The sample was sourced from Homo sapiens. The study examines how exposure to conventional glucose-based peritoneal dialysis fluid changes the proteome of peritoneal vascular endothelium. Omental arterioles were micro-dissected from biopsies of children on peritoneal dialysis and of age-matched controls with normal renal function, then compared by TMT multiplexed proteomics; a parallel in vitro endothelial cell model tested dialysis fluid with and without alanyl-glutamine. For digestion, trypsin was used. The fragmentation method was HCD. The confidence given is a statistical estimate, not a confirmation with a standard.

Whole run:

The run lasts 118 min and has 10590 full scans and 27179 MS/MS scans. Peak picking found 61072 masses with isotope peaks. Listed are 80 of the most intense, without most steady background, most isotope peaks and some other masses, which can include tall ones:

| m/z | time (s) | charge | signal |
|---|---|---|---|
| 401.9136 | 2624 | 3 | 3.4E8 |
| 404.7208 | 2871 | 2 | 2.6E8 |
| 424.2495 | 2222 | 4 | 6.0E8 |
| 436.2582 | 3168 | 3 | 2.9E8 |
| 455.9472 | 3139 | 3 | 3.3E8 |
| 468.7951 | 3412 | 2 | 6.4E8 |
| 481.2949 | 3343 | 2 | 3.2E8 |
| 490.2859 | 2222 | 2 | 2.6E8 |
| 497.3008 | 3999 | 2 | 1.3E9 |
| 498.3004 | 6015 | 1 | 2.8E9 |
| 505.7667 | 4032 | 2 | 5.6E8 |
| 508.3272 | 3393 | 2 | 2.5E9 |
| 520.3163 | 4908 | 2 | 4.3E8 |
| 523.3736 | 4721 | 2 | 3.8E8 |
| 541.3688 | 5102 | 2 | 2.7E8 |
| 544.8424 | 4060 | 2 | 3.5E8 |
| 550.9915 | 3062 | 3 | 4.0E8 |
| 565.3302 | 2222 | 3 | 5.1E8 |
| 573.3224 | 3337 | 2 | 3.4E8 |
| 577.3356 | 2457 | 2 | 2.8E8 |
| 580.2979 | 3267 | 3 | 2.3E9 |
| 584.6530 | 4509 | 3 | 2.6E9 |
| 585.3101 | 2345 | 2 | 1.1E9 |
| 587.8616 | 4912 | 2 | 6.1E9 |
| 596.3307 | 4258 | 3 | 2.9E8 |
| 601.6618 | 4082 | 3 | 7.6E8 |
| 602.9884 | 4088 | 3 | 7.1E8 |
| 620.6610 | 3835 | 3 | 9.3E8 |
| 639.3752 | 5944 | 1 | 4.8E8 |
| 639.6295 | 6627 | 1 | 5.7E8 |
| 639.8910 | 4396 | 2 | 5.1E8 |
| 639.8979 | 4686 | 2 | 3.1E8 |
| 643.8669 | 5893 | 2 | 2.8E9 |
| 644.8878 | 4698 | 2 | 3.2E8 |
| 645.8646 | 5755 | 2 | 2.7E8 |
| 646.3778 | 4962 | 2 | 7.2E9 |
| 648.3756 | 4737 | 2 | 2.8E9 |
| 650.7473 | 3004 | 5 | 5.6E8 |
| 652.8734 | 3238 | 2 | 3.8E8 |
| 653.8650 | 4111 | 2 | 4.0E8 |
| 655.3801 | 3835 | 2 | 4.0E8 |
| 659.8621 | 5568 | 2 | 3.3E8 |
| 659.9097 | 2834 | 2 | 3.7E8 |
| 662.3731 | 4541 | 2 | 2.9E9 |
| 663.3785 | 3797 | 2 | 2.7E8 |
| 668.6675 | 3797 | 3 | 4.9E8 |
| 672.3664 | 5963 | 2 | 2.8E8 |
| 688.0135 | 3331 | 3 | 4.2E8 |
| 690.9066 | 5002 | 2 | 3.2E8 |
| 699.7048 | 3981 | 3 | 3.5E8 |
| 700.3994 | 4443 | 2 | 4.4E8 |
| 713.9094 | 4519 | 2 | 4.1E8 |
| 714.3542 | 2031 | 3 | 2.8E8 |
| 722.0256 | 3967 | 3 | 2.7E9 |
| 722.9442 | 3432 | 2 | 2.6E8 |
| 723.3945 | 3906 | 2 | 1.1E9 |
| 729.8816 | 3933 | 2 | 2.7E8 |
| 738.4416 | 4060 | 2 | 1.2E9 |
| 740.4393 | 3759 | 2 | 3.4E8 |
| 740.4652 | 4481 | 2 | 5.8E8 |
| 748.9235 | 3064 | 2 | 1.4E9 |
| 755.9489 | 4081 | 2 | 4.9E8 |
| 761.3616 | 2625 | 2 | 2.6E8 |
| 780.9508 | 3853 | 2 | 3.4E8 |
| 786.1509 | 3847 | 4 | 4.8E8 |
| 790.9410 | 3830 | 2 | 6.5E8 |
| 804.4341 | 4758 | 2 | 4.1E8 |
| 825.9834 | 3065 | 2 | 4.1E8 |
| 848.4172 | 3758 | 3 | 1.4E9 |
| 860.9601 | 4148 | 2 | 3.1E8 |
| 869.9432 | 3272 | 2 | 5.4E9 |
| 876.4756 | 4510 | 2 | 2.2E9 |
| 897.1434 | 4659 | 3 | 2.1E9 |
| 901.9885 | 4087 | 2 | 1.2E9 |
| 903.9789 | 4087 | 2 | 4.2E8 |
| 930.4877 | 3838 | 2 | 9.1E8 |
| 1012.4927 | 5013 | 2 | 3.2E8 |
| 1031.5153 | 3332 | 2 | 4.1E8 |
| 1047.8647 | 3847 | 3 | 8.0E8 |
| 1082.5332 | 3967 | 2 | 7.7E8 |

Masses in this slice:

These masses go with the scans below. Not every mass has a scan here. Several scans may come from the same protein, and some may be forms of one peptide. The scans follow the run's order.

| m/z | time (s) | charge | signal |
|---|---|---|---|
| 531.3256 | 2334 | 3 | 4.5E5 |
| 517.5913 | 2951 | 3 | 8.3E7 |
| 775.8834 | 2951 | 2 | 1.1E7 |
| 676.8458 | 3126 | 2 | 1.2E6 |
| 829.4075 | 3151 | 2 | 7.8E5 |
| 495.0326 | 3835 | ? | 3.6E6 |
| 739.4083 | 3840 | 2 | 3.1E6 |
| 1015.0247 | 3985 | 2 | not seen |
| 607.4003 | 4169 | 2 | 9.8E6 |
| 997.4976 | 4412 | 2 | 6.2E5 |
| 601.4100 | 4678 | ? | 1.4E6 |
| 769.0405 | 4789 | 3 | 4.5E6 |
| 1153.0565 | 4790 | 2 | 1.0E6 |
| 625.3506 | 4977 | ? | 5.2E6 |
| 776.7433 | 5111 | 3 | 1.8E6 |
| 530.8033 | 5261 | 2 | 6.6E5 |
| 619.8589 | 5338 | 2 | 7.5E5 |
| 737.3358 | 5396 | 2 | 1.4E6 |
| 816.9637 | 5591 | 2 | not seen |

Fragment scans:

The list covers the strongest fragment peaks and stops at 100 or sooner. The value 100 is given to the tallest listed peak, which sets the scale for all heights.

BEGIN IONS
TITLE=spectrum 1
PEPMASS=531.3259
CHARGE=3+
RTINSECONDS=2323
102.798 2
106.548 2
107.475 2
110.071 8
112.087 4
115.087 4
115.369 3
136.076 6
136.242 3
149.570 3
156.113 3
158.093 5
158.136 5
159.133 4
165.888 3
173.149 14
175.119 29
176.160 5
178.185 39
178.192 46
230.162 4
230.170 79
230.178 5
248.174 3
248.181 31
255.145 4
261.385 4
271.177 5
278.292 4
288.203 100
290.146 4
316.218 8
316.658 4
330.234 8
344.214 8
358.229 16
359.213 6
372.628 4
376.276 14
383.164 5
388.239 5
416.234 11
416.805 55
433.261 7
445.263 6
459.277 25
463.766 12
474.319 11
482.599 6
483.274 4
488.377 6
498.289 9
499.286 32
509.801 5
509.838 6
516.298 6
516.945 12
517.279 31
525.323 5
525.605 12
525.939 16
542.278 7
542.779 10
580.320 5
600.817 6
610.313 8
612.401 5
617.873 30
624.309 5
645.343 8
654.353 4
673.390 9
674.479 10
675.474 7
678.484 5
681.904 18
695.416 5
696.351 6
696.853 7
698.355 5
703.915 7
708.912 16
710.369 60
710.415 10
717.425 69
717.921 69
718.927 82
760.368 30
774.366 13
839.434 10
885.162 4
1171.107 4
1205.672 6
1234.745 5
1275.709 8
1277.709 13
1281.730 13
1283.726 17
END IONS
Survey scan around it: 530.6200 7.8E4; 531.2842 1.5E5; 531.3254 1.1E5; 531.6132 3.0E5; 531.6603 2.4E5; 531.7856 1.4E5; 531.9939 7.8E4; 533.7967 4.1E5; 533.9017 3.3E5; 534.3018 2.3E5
Peak identities:
m/z 376.28: y1 +K[+229.1629]
m/z 416.81: y3²⁺ +VK[+229.1629]
m/z 474.32: y4²⁺ +D
m/z 1234.75: y7 +SAE
m/z 617.87: y7²⁺
m/z 358.23: b1 +[+229.1629]-Q
m/z 445.26: b2 +S
m/z 516.30: b3 +A
m/z 645.34: b4 +E
m/z 760.37: b5 +D
m/z 498.29: b3-H2O
m/z 330.23: a1
m/z 525.32: p-H2O³⁺
m/z 230.17: tag ion
Proposed peptide: [+229.1629]-QSAEDVK[+229.1629]K[+229.1629] - good, 90%
Source protein: Laminin subunit beta-1 (LAMB1, P07942)

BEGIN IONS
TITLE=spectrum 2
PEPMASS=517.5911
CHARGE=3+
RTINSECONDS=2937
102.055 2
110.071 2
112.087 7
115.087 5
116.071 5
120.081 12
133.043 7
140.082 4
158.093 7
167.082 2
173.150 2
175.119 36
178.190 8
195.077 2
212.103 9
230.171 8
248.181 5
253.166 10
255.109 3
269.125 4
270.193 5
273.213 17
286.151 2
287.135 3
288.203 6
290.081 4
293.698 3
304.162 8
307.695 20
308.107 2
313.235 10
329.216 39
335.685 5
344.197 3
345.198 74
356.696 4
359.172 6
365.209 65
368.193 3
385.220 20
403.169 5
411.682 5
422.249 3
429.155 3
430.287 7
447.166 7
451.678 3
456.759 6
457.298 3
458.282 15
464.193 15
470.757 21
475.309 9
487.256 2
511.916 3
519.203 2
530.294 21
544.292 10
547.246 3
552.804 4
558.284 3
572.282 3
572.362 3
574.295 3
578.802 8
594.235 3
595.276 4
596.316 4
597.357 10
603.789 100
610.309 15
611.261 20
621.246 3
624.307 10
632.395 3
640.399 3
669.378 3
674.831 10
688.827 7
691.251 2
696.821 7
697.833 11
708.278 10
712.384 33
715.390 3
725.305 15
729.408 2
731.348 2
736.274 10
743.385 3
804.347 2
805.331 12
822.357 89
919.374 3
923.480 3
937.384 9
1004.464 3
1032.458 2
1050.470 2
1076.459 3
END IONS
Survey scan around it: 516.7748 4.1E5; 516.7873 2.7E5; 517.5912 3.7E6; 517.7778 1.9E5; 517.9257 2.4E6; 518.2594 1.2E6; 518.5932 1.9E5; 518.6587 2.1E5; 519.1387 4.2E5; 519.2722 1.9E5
Peak identities:
m/z 175.12: y1 +R
m/z 304.16: y2 +E
m/z 464.19: y3 +C[+57.0215]
m/z 611.26: y4 +F
m/z 725.31: y5 +N
m/z 822.36: y6 +P
m/z 411.68: y6²⁺
m/z 937.38: y7 +D
m/z 547.25: y8²⁺ +R
m/z 603.79: y9²⁺ +I
m/z 345.20: b1 +[+229.1629]-D
m/z 458.28: b2 +I
m/z 307.70: b3²⁺ +R
m/z 729.41: b4 +D
m/z 365.21: b4²⁺
m/z 470.76: b6²⁺ +PN
m/z 544.29: b7²⁺ +F
m/z 624.31: b8²⁺ +C[+57.0215]
m/z 688.83: b9²⁺ +E
m/z 158.09: y1-NH3
m/z 286.15: y2-H2O
m/z 287.14: y2-NH3
m/z 447.17: y3-NH3
m/z 594.24: y4-NH3
m/z 708.28: y5-NH3
m/z 804.35: y6-H2O
m/z 805.33: y6-NH3
m/z 403.17: y6-NH3²⁺
m/z 919.37: y7-H2O
m/z 1076.46: y8-NH3
m/z 595.28: y9-NH3²⁺
m/z 597.36: b3-NH3
m/z 712.38: b4-NH3
m/z 356.70: b4-NH3²⁺
m/z 923.48: b6-NH3
m/z 430.29: a2
m/z 511.92: p-NH3³⁺
m/z 212.10: int(PN)
m/z 270.19: int(IR)
m/z 290.08: int(C[+57.0215]E)
m/z 308.11: int(FC[+57.0215])
m/z 359.17: int(PNF)
m/z 385.22: int(IRD)
m/z 519.20: int(PNFC[+57.0215])
m/z 102.06: immonium E
m/z 112.09: immonium R-NH3
m/z 120.08: immonium F
m/z 133.04: immonium C(cam)
m/z 230.17: tag ion
Proposed peptide: [+229.1629]-DIRDPNFC[+57.0215]ER - firm, 99%
Source protein: Laminin subunit beta-1 (LAMB1, P07942)

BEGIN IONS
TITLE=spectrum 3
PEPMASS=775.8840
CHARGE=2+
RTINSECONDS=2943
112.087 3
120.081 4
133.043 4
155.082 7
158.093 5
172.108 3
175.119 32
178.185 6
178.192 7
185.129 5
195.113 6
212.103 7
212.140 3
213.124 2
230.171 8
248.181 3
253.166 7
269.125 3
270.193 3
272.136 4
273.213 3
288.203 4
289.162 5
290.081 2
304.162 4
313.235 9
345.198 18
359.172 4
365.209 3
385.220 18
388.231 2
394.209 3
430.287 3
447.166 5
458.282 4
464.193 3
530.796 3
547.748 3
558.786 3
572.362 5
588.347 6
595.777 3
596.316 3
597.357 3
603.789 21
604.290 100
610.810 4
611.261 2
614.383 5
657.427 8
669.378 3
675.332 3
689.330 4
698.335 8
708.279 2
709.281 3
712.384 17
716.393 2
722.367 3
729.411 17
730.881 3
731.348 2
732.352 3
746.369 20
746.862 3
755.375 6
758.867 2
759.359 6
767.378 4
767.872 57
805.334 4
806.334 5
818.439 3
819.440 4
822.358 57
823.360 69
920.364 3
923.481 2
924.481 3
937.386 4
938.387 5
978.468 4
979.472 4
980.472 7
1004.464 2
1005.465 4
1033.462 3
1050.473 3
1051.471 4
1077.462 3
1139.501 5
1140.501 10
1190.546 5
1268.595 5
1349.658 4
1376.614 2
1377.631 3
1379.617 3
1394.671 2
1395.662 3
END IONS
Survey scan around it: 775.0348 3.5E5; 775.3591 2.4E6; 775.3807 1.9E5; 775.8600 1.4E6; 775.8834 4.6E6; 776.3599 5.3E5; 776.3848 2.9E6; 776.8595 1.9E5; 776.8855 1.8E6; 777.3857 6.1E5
Same neutral mass as scan 2, in a different charge state and at about the same time. Shared peaks include scan 2's b4, y1, y2, y3, y4, y6, y7 and y9²⁺.
Peak identities:
m/z 175.12: y1 +R
m/z 304.16: y2 +E
m/z 464.19: y3 +C[+57.0215]
m/z 611.26: y4 +F
m/z 822.36: y6 +PN
m/z 937.39: y7 +D
m/z 603.79: y9²⁺ +IR
m/z 345.20: b1 +[+229.1629]-D
m/z 458.28: b2 +I
m/z 614.38: b3 +R
m/z 729.41: b4 +D
m/z 158.09: y1-NH3
m/z 447.17: y3-NH3
m/z 708.28: y5-NH3
m/z 805.33: y6-NH3
m/z 920.36: y7-NH3
m/z 597.36: b3-NH3
m/z 712.38: b4-NH3
m/z 923.48: b6-NH3
m/z 430.29: a2
m/z 767.38: p-NH3²⁺
m/z 359.17: int(PNF)
m/z 385.22: int(IRD)
m/z 112.09: immonium R-NH3
m/z 120.08: immonium F
m/z 133.04: immonium C(cam)
m/z 230.17: tag ion
Proposed peptide: [+229.1629]-DIRDPNFC[+57.0215]ER - firm, 99%
Source protein: Laminin subunit beta-1 (LAMB1, P07942)

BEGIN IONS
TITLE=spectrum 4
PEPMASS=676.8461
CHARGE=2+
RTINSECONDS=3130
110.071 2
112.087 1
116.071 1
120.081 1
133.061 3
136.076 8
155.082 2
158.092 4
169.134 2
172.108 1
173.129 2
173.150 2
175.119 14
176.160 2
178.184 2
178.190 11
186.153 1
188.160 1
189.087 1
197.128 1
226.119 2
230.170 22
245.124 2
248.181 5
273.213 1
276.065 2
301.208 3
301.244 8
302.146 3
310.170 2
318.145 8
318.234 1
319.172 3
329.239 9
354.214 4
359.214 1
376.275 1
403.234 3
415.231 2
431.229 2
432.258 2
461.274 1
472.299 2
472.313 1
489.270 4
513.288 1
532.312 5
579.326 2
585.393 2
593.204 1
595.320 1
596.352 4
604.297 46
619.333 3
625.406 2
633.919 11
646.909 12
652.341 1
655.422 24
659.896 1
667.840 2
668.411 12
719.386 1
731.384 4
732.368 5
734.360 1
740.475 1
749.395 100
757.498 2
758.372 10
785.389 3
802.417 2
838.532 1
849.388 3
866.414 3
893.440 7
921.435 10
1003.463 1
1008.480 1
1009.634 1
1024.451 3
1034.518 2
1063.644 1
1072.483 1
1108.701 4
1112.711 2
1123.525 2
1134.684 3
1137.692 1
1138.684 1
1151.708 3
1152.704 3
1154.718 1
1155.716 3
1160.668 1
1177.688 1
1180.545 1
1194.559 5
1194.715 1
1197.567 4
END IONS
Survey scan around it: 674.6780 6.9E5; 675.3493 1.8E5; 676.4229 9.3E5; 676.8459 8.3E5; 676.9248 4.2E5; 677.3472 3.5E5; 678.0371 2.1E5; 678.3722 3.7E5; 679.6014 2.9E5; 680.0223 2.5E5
Peak identities:
m/z 175.12: y1 +R
m/z 319.17: y3 +GS
m/z 432.26: y4 +I
m/z 595.32: y5 +Y
m/z 652.34: y6 +G
m/z 749.40: y7 +P
m/z 1024.45: y9 +C[+57.0215]D
m/z 329.24: b1 +[+229.1629]-V
m/z 489.27: b2 +C[+57.0215]
m/z 604.30: b3 +D
m/z 758.37: b5 +PG
m/z 921.44: b6 +Y
m/z 1034.52: b7 +I
m/z 158.09: y1-NH3
m/z 245.12: y2-NH3
m/z 302.15: y3-NH3
m/z 415.23: y4-NH3
m/z 731.38: y7-H2O
m/z 732.37: y7-NH3
m/z 301.24: a1
m/z 461.27: a2
m/z 893.44: a6
m/z 667.84: p-H2O²⁺
m/z 155.08: int(PG)
m/z 276.07: int(C[+57.0215]D)
m/z 318.15: int(PGY)
m/z 431.23: int(PGYI)
m/z 112.09: immonium R-NH3
m/z 136.08: immonium Y
m/z 230.17: tag ion
Proposed peptide: [+229.1629]-VC[+57.0215]DPGYIGSR - firm, 99%
Source protein: Laminin subunit beta-1 (LAMB1, P07942)

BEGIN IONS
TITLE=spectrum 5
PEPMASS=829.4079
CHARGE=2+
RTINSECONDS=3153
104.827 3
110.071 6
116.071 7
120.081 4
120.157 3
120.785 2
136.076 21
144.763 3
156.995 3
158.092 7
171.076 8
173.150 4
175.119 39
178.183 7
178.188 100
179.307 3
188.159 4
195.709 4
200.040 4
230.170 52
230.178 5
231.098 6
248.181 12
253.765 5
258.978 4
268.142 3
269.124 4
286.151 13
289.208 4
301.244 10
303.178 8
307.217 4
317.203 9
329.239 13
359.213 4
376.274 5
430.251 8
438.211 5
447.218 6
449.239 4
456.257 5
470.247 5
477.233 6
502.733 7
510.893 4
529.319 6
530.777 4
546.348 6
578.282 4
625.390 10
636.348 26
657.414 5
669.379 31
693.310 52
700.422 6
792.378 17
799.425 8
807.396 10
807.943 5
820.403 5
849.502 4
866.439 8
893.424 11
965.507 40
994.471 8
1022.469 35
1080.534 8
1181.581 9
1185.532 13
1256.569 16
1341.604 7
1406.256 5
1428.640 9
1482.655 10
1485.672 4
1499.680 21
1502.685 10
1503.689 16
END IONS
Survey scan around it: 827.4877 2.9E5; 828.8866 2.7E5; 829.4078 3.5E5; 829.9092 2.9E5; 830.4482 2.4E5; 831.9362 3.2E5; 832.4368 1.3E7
Peak identities:
m/z 175.12: y1 +R
m/z 303.18: y2 +Q
m/z 636.35: y5 +YAV
m/z 866.44: y7 +TE
m/z 965.51: y8 +V
m/z 1080.53: y9 +D
m/z 1181.58: y10 +T
m/z 1341.60: y11 +C[+57.0215]
m/z 317.20: b1 +[+229.1629]-S
m/z 477.23: b2 +C[+57.0215]
m/z 578.28: b3 +T
m/z 693.31: b4 +D
m/z 792.38: b5 +V
m/z 893.42: b6 +T
m/z 1022.47: b7 +E
m/z 1185.53: b8 +Y
m/z 1256.57: b9 +A
m/z 158.09: y1-NH3
m/z 286.15: y2-NH3
m/z 456.26: y4-NH3
m/z 289.21: a1
m/z 449.24: a2
m/z 994.47: a7
m/z 820.40: p-H2O²⁺
m/z 231.10: int(TE)
m/z 136.08: immonium Y
m/z 230.17: tag ion
Proposed peptide: [+229.1629]-SC[+57.0215]TDVTEYAVQR - firm, 99%
Source protein: TRIO and F-actin-binding protein (TRIOBP, Q9H2D6)

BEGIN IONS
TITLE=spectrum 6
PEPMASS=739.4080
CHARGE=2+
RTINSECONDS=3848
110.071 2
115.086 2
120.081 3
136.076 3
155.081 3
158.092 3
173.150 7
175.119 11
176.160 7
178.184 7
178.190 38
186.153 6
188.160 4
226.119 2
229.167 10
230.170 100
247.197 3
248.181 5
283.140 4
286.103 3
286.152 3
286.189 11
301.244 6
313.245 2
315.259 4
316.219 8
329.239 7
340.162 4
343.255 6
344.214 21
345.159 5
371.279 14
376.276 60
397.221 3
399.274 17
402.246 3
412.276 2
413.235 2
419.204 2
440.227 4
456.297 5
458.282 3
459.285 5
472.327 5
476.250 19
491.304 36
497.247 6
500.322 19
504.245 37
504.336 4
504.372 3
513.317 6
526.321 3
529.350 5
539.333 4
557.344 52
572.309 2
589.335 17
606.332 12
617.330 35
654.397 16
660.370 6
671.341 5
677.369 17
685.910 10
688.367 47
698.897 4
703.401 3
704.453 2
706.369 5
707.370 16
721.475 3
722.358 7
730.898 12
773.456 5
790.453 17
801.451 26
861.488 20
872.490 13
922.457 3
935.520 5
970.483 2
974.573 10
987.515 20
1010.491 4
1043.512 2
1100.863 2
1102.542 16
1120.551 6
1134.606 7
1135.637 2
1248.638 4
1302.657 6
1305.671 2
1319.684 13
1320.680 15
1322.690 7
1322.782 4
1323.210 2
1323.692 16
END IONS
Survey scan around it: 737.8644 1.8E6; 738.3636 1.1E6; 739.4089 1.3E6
Peak identities:
m/z 376.28: y1 +K[+229.1629]
m/z 491.30: y2 +D
m/z 606.33: y3 +D
m/z 677.37: y4 +A
m/z 790.45: y5 +L
m/z 861.49: y6 +A
m/z 974.57: y7 +L
m/z 1134.61: y8 +C[+57.0215]
m/z 344.21: b1 +[+229.1629]-N
m/z 504.25: b2 +C[+57.0215]
m/z 617.33: b3 +L
m/z 688.37: b4 +A
m/z 801.45: b5 +L
m/z 872.49: b6 +A
m/z 987.52: b7 +D
m/z 1102.54: b8 +D
m/z 671.34: b4-NH3
m/z 970.48: b7-NH3
m/z 316.22: a1
m/z 476.25: a2
m/z 589.34: a3
m/z 660.37: a4
m/z 773.46: a5
m/z 730.90: p-NH3²⁺
m/z 345.16: int(C[+57.0215]LA)
m/z 230.17: tag ion
Proposed peptide: [+229.1629]-NC[+57.0215]LALADDK[+229.1629] - firm, 99%
Source protein: Core histone macro-H2A.1 (MACROH2A1, O75367)

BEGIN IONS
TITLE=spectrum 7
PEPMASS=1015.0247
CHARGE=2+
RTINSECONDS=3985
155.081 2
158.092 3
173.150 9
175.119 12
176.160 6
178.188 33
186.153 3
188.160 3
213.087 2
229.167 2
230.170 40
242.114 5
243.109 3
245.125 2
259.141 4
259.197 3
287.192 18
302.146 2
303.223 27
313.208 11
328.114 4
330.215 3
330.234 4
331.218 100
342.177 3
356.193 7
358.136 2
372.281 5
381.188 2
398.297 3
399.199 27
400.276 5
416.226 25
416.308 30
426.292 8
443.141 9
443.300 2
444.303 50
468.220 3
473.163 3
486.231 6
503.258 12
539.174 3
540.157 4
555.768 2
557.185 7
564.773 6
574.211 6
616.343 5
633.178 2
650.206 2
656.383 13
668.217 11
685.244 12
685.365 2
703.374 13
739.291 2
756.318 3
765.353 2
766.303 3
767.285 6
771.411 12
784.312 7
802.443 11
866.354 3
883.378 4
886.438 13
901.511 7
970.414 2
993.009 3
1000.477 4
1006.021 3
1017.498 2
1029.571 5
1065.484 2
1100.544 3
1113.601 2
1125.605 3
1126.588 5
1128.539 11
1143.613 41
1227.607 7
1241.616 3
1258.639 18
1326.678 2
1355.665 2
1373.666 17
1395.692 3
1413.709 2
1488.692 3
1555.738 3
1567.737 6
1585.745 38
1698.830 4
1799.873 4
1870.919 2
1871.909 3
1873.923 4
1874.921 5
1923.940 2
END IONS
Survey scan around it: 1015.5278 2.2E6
Peak identities:
m/z 175.12: y1 +R
m/z 416.23: y4 +PGS
m/z 503.26: y5 +S
m/z 616.34: y6 +L
m/z 703.37: y7 +S
m/z 802.44: y8 +V
m/z 901.51: y9 +V
m/z 1029.57: y10 +Q
m/z 1143.61: y11 +N
m/z 1258.64: y12 +D
m/z 1373.67: y13 +D
m/z 1488.69: y14 +D
m/z 1585.75: y15 +P
m/z 1698.83: y16 +I
m/z 331.22: b1 +[+229.1629]-T
m/z 444.30: b2 +I
m/z 656.38: b4 +PD
m/z 771.41: b5 +D
m/z 886.44: b6 +D
m/z 1000.48: b7 +N
m/z 1128.54: b8 +Q
m/z 1227.61: b9 +V
m/z 1326.68: b10 +V
m/z 1413.71: b11 +S
m/z 158.09: y1-NH3
m/z 245.13: y2-NH3
m/z 302.15: y3-NH3
m/z 399.20: y4-NH3
m/z 486.23: y5-NH3
m/z 685.37: y7-H2O
m/z 1125.61: y11-H2O
m/z 1126.59: y11-NH3
m/z 1241.62: y12-NH3
m/z 1355.67: y13-H2O
m/z 1567.74: y15-H2O
m/z 426.29: b2-H2O
m/z 1395.69: b11-H2O
m/z 303.22: a1
m/z 416.31: a2
m/z 1100.54: a8
m/z 1006.02: p-H2O²⁺
m/z 155.08: int(PG)
m/z 213.09: int(PD)
m/z 242.11: int(SPG)
m/z 243.11: int(NQ)
m/z 328.11: int(PDD)
m/z 342.18: int(NQV)
m/z 358.14: int(DNQ)
m/z 443.14: int(PDDD)
m/z 473.16: int(DDNQ)
m/z 557.19: int(PDDDN)
m/z 685.24: int(PDDDNQ)
m/z 230.17: tag ion
Proposed peptide: [+229.1629]-TIPDDDNQVVSLSPGSR - firm, 99%
Source protein: Laminin subunit beta-1 (LAMB1, P07942)

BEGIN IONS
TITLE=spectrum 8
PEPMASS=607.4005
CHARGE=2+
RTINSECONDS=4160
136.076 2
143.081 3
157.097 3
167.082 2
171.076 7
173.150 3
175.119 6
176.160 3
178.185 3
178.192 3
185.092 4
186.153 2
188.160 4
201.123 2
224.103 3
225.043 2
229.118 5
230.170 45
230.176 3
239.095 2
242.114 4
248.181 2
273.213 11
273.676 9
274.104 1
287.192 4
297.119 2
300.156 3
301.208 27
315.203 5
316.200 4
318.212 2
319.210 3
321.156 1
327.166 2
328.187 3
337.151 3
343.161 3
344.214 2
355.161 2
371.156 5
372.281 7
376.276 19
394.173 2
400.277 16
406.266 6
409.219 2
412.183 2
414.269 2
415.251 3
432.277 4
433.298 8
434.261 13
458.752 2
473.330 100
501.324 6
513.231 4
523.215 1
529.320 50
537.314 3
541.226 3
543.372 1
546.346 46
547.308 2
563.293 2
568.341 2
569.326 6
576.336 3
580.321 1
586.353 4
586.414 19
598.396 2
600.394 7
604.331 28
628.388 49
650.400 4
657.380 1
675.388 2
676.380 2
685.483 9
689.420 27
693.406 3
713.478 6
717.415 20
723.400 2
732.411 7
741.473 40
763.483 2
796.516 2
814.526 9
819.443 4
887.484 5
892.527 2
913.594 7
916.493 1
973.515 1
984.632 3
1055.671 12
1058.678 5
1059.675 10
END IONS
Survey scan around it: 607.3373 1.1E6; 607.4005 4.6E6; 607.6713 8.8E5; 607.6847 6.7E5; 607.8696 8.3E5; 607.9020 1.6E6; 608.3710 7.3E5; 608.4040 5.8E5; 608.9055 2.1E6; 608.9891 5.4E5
Peak identities:
m/z 376.28: y1 +K[+229.1629]
m/z 473.33: y2 +P
m/z 586.41: y3 +L
m/z 685.48: y4 +V
m/z 814.53: y5 +E
m/z 913.59: y6 +V
m/z 301.21: b1 +[+229.1629]-A
m/z 400.28: b2 +V
m/z 529.32: b3 +E
m/z 628.39: b4 +V
m/z 741.47: b5 +L
m/z 796.52: y5-H2O
m/z 273.21: a1
m/z 372.28: a2
m/z 501.32: a3
m/z 600.39: a4
m/z 713.48: a5
m/z 598.40: p-H2O²⁺
m/z 201.12: int(VE-CO)
m/z 229.12: int(VE)
m/z 328.19: int(VEV)
m/z 230.17: tag ion
Proposed peptide: [+229.1629]-AVEVLPK[+229.1629] - firm, 99%
Source protein: Gelsolin (GSN, P06396)

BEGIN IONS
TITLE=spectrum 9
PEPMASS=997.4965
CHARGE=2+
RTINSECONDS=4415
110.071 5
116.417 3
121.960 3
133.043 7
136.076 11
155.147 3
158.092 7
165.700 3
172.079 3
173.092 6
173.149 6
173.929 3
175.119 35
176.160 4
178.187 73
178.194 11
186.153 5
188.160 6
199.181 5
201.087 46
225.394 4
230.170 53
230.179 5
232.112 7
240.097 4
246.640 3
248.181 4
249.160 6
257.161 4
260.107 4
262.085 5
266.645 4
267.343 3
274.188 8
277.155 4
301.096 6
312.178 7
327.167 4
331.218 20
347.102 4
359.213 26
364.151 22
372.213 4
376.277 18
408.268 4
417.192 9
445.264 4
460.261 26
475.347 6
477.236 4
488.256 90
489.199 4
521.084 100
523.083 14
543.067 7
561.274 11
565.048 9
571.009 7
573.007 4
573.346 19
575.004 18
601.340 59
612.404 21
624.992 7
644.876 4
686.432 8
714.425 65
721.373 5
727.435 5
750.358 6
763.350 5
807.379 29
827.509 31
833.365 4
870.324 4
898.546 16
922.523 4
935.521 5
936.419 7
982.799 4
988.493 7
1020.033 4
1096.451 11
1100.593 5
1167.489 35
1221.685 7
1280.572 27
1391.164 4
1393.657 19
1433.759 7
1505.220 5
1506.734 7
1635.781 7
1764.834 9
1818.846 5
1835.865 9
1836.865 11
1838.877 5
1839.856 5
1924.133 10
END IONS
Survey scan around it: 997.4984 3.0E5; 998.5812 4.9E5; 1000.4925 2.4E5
Peak identities:
m/z 175.12: y1 +R
m/z 274.19: y2 +V
m/z 750.36: y7
m/z 807.38: y8 +G
m/z 936.42: y9 +E
m/z 1096.45: y10 +C[+57.0215]
m/z 1167.49: y11 +A
m/z 1280.57: y12 +L
m/z 1393.66: y13 +L
m/z 1506.73: y14 +I
m/z 1635.78: y15 +E
m/z 359.21: b1 +[+229.1629]-E
m/z 488.26: b2 +E
m/z 601.34: b3 +I
m/z 714.43: b4 +L
m/z 827.51: b5 +L
m/z 898.55: b6 +A
m/z 158.09: y1-NH3
m/z 257.16: y2-NH3
m/z 417.19: y3-NH3
m/z 331.22: a1
m/z 460.26: a2
m/z 573.35: a3
m/z 686.43: a4
m/z 988.49: p-H2O²⁺
m/z 232.11: int(C[+57.0215]V-CO)
m/z 260.11: int(C[+57.0215]V)
m/z 262.09: int(TC[+57.0215])
m/z 347.10: int(C[+57.0215]EG)
m/z 133.04: immonium C(cam)
m/z 230.17: tag ion
Proposed peptide: [+229.1629]-EEILLAC[+57.0215]EGGTGTC[+57.0215]VR - firm, 99%
Source protein: Adipose-secreted signaling protein (ADISSP, Q9GZN8)

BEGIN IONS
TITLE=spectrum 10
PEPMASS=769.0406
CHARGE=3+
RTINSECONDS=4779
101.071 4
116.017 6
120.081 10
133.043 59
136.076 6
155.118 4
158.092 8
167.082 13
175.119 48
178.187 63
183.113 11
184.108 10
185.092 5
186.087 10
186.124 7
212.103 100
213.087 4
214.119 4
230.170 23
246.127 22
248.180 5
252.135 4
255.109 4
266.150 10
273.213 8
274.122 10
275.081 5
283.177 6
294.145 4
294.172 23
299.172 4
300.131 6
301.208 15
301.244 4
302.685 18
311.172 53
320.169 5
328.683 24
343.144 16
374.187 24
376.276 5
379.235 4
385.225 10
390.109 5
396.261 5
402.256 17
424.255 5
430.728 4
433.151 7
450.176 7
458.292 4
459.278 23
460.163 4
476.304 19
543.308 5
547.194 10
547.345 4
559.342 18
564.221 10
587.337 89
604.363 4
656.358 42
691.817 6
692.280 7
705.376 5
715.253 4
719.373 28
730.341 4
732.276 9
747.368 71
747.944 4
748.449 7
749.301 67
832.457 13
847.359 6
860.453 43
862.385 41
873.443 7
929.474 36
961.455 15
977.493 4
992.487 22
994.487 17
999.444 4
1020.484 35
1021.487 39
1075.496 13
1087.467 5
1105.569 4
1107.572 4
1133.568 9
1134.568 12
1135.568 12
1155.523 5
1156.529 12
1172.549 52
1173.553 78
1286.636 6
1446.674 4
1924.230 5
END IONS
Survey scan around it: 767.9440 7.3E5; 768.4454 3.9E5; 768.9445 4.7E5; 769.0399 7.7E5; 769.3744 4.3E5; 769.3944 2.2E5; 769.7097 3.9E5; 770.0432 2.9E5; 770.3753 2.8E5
Peak identities:
m/z 175.12: y1 +R
m/z 450.18: y3 +C[+57.0215]D
m/z 564.22: y4 +N
m/z 692.28: y5 +Q
m/z 749.30: y6 +G
m/z 862.39: y7 +I
m/z 961.46: y8 +V
m/z 1075.50: y9 +N
m/z 1172.55: y10 +P
m/z 301.21: b1 +[+229.1629]-A
m/z 402.26: b2 +T
m/z 459.28: b3 +G
m/z 587.34: b4 +Q
m/z 747.37: b5 +C[+57.0215]
m/z 860.45: b6 +L
m/z 1020.48: b7 +C[+57.0215]
m/z 1133.57: b8 +L
m/z 158.09: y1-NH3
m/z 433.15: y3-NH3
m/z 547.19: y4-NH3
m/z 732.28: y6-NH3
m/z 1155.52: y10-NH3
m/z 730.34: b5-NH3
m/z 273.21: a1
m/z 559.34: a4
m/z 719.37: a5
m/z 832.46: a6
m/z 992.49: a7
m/z 1105.57: a8
m/z 299.17: int(IGQ)
m/z 300.13: int(GQN)
m/z 311.17: int(PNV)
m/z 390.11: int(NC[+57.0215]D)
m/z 424.26: int(LPNV)
m/z 460.16: int(GQNC[+57.0215])
m/z 101.07: immonium Q
m/z 133.04: immonium C(cam)
m/z 230.17: tag ion
m/z 1021.49: b7 iso1
m/z 1134.57: b8 iso1
m/z 1135.57: b8 iso2
Proposed peptide: [+229.1629]-ATGQC[+57.0215]LC[+57.0215]LPNVIGQNC[+57.0215]DR - firm, 99%
Source protein: Laminin subunit beta-1 (LAMB1, P07942)

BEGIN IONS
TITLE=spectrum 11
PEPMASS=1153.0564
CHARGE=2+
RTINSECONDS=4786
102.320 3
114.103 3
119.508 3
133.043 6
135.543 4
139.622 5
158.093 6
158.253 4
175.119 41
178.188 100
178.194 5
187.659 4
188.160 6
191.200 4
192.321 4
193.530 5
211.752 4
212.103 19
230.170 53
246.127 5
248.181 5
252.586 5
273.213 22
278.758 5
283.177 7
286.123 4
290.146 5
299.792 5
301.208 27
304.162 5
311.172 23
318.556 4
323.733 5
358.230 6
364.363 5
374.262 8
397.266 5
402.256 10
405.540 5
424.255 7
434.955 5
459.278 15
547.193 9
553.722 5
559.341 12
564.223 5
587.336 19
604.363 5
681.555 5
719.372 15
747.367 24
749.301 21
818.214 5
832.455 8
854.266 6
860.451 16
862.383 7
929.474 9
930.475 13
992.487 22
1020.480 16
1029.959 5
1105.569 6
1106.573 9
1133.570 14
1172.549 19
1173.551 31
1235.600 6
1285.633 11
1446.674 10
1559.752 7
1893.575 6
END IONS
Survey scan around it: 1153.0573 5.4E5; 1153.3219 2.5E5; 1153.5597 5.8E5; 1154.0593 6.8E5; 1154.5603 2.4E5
The same neutral mass as scan 10, at another charge and at about the same time. Recurring here: that scan's b6, b7, b8, y1, y4, y6, y7 and y10.
Peak identities:
m/z 175.12: y1 +R
m/z 290.15: y2 +D
m/z 564.22: y4 +NC[+57.0215]
m/z 749.30: y6 +GQ
m/z 862.38: y7 +I
m/z 1172.55: y10 +PNV
m/z 1285.63: y11 +L
m/z 301.21: b1 +[+229.1629]-A
m/z 402.26: b2 +T
m/z 459.28: b3 +G
m/z 587.34: b4 +Q
m/z 747.37: b5 +C[+57.0215]
m/z 860.45: b6 +L
m/z 1020.48: b7 +C[+57.0215]
m/z 1133.57: b8 +L
m/z 158.09: y1-NH3
m/z 547.19: y4-NH3
m/z 273.21: a1
m/z 374.26: a2
m/z 559.34: a4
m/z 719.37: a5
m/z 832.46: a6
m/z 992.49: a7
m/z 1105.57: a8
m/z 311.17: int(PNV)
m/z 424.26: int(LPNV)
m/z 133.04: immonium C(cam)
m/z 230.17: tag ion
Proposed peptide: [+229.1629]-ATGQC[+57.0215]LC[+57.0215]LPNVIGQNC[+57.0215]DR - firm, 99%
Source protein: Laminin subunit beta-1 (LAMB1, P07942)

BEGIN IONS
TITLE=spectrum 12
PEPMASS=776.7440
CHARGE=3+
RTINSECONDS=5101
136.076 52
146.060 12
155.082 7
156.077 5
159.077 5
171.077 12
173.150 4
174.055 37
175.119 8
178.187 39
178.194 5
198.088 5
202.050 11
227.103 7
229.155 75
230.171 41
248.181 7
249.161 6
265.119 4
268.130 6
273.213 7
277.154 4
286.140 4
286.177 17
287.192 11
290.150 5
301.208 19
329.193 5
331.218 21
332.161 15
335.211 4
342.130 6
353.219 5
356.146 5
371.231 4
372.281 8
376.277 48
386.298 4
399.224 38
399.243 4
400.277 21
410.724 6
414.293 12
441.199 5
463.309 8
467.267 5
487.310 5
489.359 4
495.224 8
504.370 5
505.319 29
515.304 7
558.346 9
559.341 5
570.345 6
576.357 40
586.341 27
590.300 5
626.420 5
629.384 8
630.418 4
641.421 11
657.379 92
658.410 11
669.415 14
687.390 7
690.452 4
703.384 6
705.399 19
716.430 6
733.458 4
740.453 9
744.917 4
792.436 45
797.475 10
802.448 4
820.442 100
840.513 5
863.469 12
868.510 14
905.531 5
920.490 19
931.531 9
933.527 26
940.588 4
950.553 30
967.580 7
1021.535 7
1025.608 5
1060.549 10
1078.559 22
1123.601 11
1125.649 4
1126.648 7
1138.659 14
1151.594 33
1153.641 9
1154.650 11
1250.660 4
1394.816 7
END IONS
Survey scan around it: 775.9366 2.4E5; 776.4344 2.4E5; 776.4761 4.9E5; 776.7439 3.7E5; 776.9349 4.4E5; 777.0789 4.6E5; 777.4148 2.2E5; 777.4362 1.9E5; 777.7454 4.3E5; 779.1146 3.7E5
Peak identities:
m/z 376.28: y1 +K[+229.1629]
m/z 505.32: y2 +E
m/z 576.36: y3 +A
m/z 705.40: y4 +E
m/z 792.44: y5 +S
m/z 863.47: y6 +A
m/z 920.49: y7 +G
m/z 1021.54: y8 +T
m/z 1078.56: y9 +G
m/z 331.22: b1 +[+229.1629]-T
m/z 515.30: b3 +PS
m/z 586.34: b4 +A
m/z 657.38: b5 +A
m/z 820.44: b6 +Y
m/z 933.53: b7 +L
m/z 1151.59: b8 +W[+31.9898]
m/z 1250.66: b9 +V
m/z 558.35: y3-H2O
m/z 687.39: y4-H2O
m/z 1060.55: y9-H2O
m/z 400.28: a2
m/z 487.31: a3
m/z 629.38: a5
m/z 905.53: a7
m/z 1123.60: a8
m/z 159.08: int(SA)
m/z 249.16: int(YL-CO)
m/z 277.15: int(YL)
m/z 332.16: int(LW[+31.9898])
m/z 495.22: int(YLW[+31.9898])
m/z 136.08: immonium Y
m/z 230.17: tag ion
Proposed peptide: [+229.1629]-TPSAAYLW[+31.9898]VGTGASEAEK[+229.1629] - good, 90%
Source protein: Gelsolin (GSN, P06396)

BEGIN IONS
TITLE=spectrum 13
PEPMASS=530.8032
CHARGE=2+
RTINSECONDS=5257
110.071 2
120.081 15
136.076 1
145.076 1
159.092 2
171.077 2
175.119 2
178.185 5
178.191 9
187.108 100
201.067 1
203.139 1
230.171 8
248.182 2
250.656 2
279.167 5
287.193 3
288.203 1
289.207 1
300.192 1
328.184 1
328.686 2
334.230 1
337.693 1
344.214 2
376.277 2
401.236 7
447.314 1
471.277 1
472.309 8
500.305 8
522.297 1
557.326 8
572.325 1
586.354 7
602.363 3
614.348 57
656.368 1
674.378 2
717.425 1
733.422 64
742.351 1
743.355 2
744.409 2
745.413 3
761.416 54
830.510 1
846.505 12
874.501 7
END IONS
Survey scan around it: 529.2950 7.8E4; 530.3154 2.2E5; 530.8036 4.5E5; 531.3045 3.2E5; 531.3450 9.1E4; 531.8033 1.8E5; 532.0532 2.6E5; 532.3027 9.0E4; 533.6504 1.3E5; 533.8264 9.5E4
Peak identities:
m/z 187.11: y2 +PA
m/z 300.19: y3 +L
m/z 287.19: b1 +[+229.1629]-G
m/z 344.21: b2 +G
m/z 401.24: b3 +G
m/z 500.31: b4 +V
m/z 557.33: b5 +G
m/z 614.35: b6 +G
m/z 761.42: b7 +F
m/z 874.50: b8 +L
m/z 472.31: a4
m/z 586.35: a6
m/z 733.42: a7
m/z 846.51: a8
m/z 522.30: p-NH3²⁺
m/z 120.08: immonium F
m/z 230.17: tag ion
Proposed peptide: [+229.1629]-GGGVGGFLPA - firm, 99%
Source protein: RNA-splicing ligase RtcB homolog (RTCB, Q9Y3I0)

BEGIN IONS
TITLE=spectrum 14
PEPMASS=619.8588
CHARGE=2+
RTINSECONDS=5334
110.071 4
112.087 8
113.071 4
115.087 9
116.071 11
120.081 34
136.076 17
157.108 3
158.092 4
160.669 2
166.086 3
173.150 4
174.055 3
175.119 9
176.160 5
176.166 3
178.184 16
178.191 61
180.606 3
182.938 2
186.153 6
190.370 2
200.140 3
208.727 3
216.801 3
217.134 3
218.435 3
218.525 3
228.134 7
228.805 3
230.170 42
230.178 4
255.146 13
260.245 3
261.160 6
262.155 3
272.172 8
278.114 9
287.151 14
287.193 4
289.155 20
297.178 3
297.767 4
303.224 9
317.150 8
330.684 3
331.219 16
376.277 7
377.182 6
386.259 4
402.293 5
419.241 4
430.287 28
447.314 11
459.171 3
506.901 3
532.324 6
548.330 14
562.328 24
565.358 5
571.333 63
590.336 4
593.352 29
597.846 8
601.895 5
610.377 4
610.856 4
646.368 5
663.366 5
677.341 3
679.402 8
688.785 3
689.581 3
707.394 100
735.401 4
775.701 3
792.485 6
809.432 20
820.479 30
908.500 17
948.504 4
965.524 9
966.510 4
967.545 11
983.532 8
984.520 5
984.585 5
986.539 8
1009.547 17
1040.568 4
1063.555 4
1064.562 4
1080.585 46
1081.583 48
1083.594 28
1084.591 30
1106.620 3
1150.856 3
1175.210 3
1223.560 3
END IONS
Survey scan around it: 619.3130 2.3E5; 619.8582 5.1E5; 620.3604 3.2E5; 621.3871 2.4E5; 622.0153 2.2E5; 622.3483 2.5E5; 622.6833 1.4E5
Peak identities:
m/z 116.07: y1 +P
m/z 272.17: y2 +R
m/z 419.24: y3 +F
m/z 532.32: y4 +I
m/z 646.37: y5 +N
m/z 809.43: y6 +Y
m/z 908.50: y7 +V
m/z 331.22: b1 +[+229.1629]-T
m/z 430.29: b2 +V
m/z 593.35: b3 +Y
m/z 707.39: b4 +N
m/z 820.48: b5 +I
m/z 967.55: b6 +F
m/z 562.33: b7²⁺ +R
m/z 255.15: y2-NH3
m/z 1106.62: b7-NH3
m/z 303.22: a1
m/z 402.29: a2
m/z 565.36: a3
m/z 679.40: a4
m/z 792.49: a5
m/z 610.86: p-H2O²⁺
m/z 377.18: int(VYN)
m/z 112.09: immonium R-NH3
m/z 120.08: immonium F
m/z 136.08: immonium Y
m/z 230.17: tag ion
Proposed peptide: [+229.1629]-TVYNIFRP - firm, 99%
Source protein: Glutathione S-transferase A4 (GSTA4, O15217)

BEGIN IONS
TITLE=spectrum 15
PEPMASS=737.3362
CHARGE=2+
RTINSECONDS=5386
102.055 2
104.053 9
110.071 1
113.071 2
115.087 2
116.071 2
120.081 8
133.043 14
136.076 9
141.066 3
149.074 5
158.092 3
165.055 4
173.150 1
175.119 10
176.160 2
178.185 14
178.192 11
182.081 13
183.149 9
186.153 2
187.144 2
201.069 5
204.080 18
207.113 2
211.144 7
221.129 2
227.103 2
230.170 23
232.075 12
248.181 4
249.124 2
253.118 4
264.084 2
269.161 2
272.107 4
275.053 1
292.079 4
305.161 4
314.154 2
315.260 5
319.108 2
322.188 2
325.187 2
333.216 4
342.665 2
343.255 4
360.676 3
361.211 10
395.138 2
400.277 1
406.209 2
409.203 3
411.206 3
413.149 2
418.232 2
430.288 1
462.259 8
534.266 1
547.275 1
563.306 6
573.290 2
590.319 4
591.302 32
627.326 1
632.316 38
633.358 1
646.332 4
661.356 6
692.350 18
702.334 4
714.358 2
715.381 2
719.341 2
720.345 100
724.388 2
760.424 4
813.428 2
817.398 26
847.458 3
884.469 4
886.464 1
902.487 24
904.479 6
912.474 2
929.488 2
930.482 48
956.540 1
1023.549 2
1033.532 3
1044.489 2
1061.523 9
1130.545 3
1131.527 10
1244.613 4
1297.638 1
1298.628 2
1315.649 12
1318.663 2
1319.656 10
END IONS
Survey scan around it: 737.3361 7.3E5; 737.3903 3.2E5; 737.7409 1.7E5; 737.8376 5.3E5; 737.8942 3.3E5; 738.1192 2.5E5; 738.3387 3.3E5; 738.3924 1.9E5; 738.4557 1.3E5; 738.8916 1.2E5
Peak identities:
m/z 182.08: y1 +Y
m/z 253.12: y2 +A
m/z 413.15: y3 +C[+57.0215]
m/z 361.21: b1 +[+229.1629]-M
m/z 462.26: b2 +T
m/z 591.30: b3 +E
m/z 720.35: b4 +E
m/z 817.40: b5 +P
m/z 930.48: b6 +L
m/z 1061.52: b7 +M
m/z 395.14: y3-H2O
m/z 573.29: b3-H2O
m/z 702.33: b4-H2O
m/z 912.47: b6-H2O
m/z 333.22: a1
m/z 563.31: a3
m/z 692.35: a4
m/z 902.49: a6
m/z 1033.53: a7
m/z 183.15: int(PL-CO)
m/z 204.08: int(C[+57.0215]A-CO)
m/z 211.14: int(PL)
m/z 227.10: int(EP)
m/z 232.08: int(C[+57.0215]A)
m/z 264.08: int(MC[+57.0215]-CO)
m/z 292.08: int(MC[+57.0215])
m/z 102.06: immonium E
m/z 104.05: immonium M
m/z 133.04: immonium C(cam)
m/z 136.08: immonium Y
m/z 230.17: tag ion
Proposed peptide: [+229.1629]-MTEEPLMC[+57.0215]AY - firm, 99%
Source protein: Medium-chain specific acyl-CoA dehydrogenase, mitochondrial (ACADM, P11310)

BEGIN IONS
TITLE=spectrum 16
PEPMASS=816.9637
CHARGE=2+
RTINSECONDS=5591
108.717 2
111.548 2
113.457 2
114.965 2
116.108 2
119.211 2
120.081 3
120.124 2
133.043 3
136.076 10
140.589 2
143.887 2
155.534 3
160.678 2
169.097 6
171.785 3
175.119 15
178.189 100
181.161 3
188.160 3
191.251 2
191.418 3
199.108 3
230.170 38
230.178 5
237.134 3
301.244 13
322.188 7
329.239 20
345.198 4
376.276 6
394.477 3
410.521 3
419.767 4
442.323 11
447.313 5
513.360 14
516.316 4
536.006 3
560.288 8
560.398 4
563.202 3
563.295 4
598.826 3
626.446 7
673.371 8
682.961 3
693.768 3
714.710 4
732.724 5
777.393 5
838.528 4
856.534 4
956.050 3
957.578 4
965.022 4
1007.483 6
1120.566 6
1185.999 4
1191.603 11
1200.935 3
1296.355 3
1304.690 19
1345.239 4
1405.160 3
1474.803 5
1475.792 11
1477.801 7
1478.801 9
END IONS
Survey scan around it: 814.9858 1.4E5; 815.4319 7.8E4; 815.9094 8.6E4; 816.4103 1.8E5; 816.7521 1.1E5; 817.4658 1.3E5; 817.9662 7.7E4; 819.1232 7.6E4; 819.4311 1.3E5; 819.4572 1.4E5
Peak identities:
m/z 175.12: y1 +R
m/z 516.32: y4 +LVE
m/z 777.39: y6 +TC[+57.0215]
m/z 1007.48: y8 +TE
m/z 1120.57: y9 +L
m/z 1191.60: y10 +A
m/z 1304.69: y11 +L
m/z 329.24: b1 +[+229.1629]-V
m/z 442.32: b2 +L
m/z 513.36: b3 +A
m/z 626.45: b4 +L
m/z 856.53: b6 +TE
m/z 957.58: b7 +T
m/z 838.53: b6-H2O
m/z 301.24: a1
m/z 133.04: immonium C(cam)
m/z 230.17: tag ion
Proposed peptide: [+229.1629]-VLALTETC[+57.0215]LVER - firm, 99%
Source protein: DnaJ homolog subfamily C member 13 (DNAJC13, O75165)

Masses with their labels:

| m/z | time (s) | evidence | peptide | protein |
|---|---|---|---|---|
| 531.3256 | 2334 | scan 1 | [+229.1629]-QSAEDVK[+229.1629]K[+229.1629] | LAMB1 |
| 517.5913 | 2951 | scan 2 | [+229.1629]-DIRDPNFC[+57.0215]ER | LAMB1 |
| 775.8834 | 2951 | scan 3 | [+229.1629]-DIRDPNFC[+57.0215]ER | LAMB1 |
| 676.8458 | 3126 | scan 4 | [+229.1629]-VC[+57.0215]DPGYIGSR | LAMB1 |
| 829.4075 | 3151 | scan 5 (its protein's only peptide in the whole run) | [+229.1629]-SC[+57.0215]TDVTEYAVQR | TRIOBP (rests on one peptide) |
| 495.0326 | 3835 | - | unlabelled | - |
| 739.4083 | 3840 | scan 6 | [+229.1629]-NC[+57.0215]LALADDK[+229.1629] | MACROH2A1 |
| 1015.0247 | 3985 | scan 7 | [+229.1629]-TIPDDDNQVVSLSPGSR | LAMB1 |
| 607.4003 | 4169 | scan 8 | [+229.1629]-AVEVLPK[+229.1629] | GSN |
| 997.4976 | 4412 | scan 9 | [+229.1629]-EEILLAC[+57.0215]EGGTGTC[+57.0215]VR | ADISSP |
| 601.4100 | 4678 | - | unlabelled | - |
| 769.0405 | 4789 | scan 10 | [+229.1629]-ATGQC[+57.0215]LC[+57.0215]LPNVIGQNC[+57.0215]DR | LAMB1 |
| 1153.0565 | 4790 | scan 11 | [+229.1629]-ATGQC[+57.0215]LC[+57.0215]LPNVIGQNC[+57.0215]DR | LAMB1 |
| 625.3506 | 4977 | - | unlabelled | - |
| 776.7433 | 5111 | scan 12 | [+229.1629]-TPSAAYLW[+31.9898]VGTGASEAEK[+229.1629] | GSN |
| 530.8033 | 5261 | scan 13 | [+229.1629]-GGGVGGFLPA | RTCB |
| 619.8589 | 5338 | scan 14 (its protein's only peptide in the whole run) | [+229.1629]-TVYNIFRP | GSTA4 (rests on one peptide) |
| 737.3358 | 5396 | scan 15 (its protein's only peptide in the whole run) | [+229.1629]-MTEEPLMC[+57.0215]AY | ACADM (rests on one peptide) |
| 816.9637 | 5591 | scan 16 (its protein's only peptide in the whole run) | [+229.1629]-VLALTETC[+57.0215]LVER | DNAJC13 (rests on one peptide) |

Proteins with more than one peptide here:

- Scans 1, 2, 3, 4, 7, 10 and 11: 5 peptides of Laminin subunit beta-1 (LAMB1, P07942). These scans cover residues 388-397, 646-662, 945-954, 1050-1067 and 1681-1688 of its 1786 residues.
- Scans 8 and 12: 2 peptides of Gelsolin (GSN, P06396). These scans cover residues 578-584 and 598-615 of its 782 residues.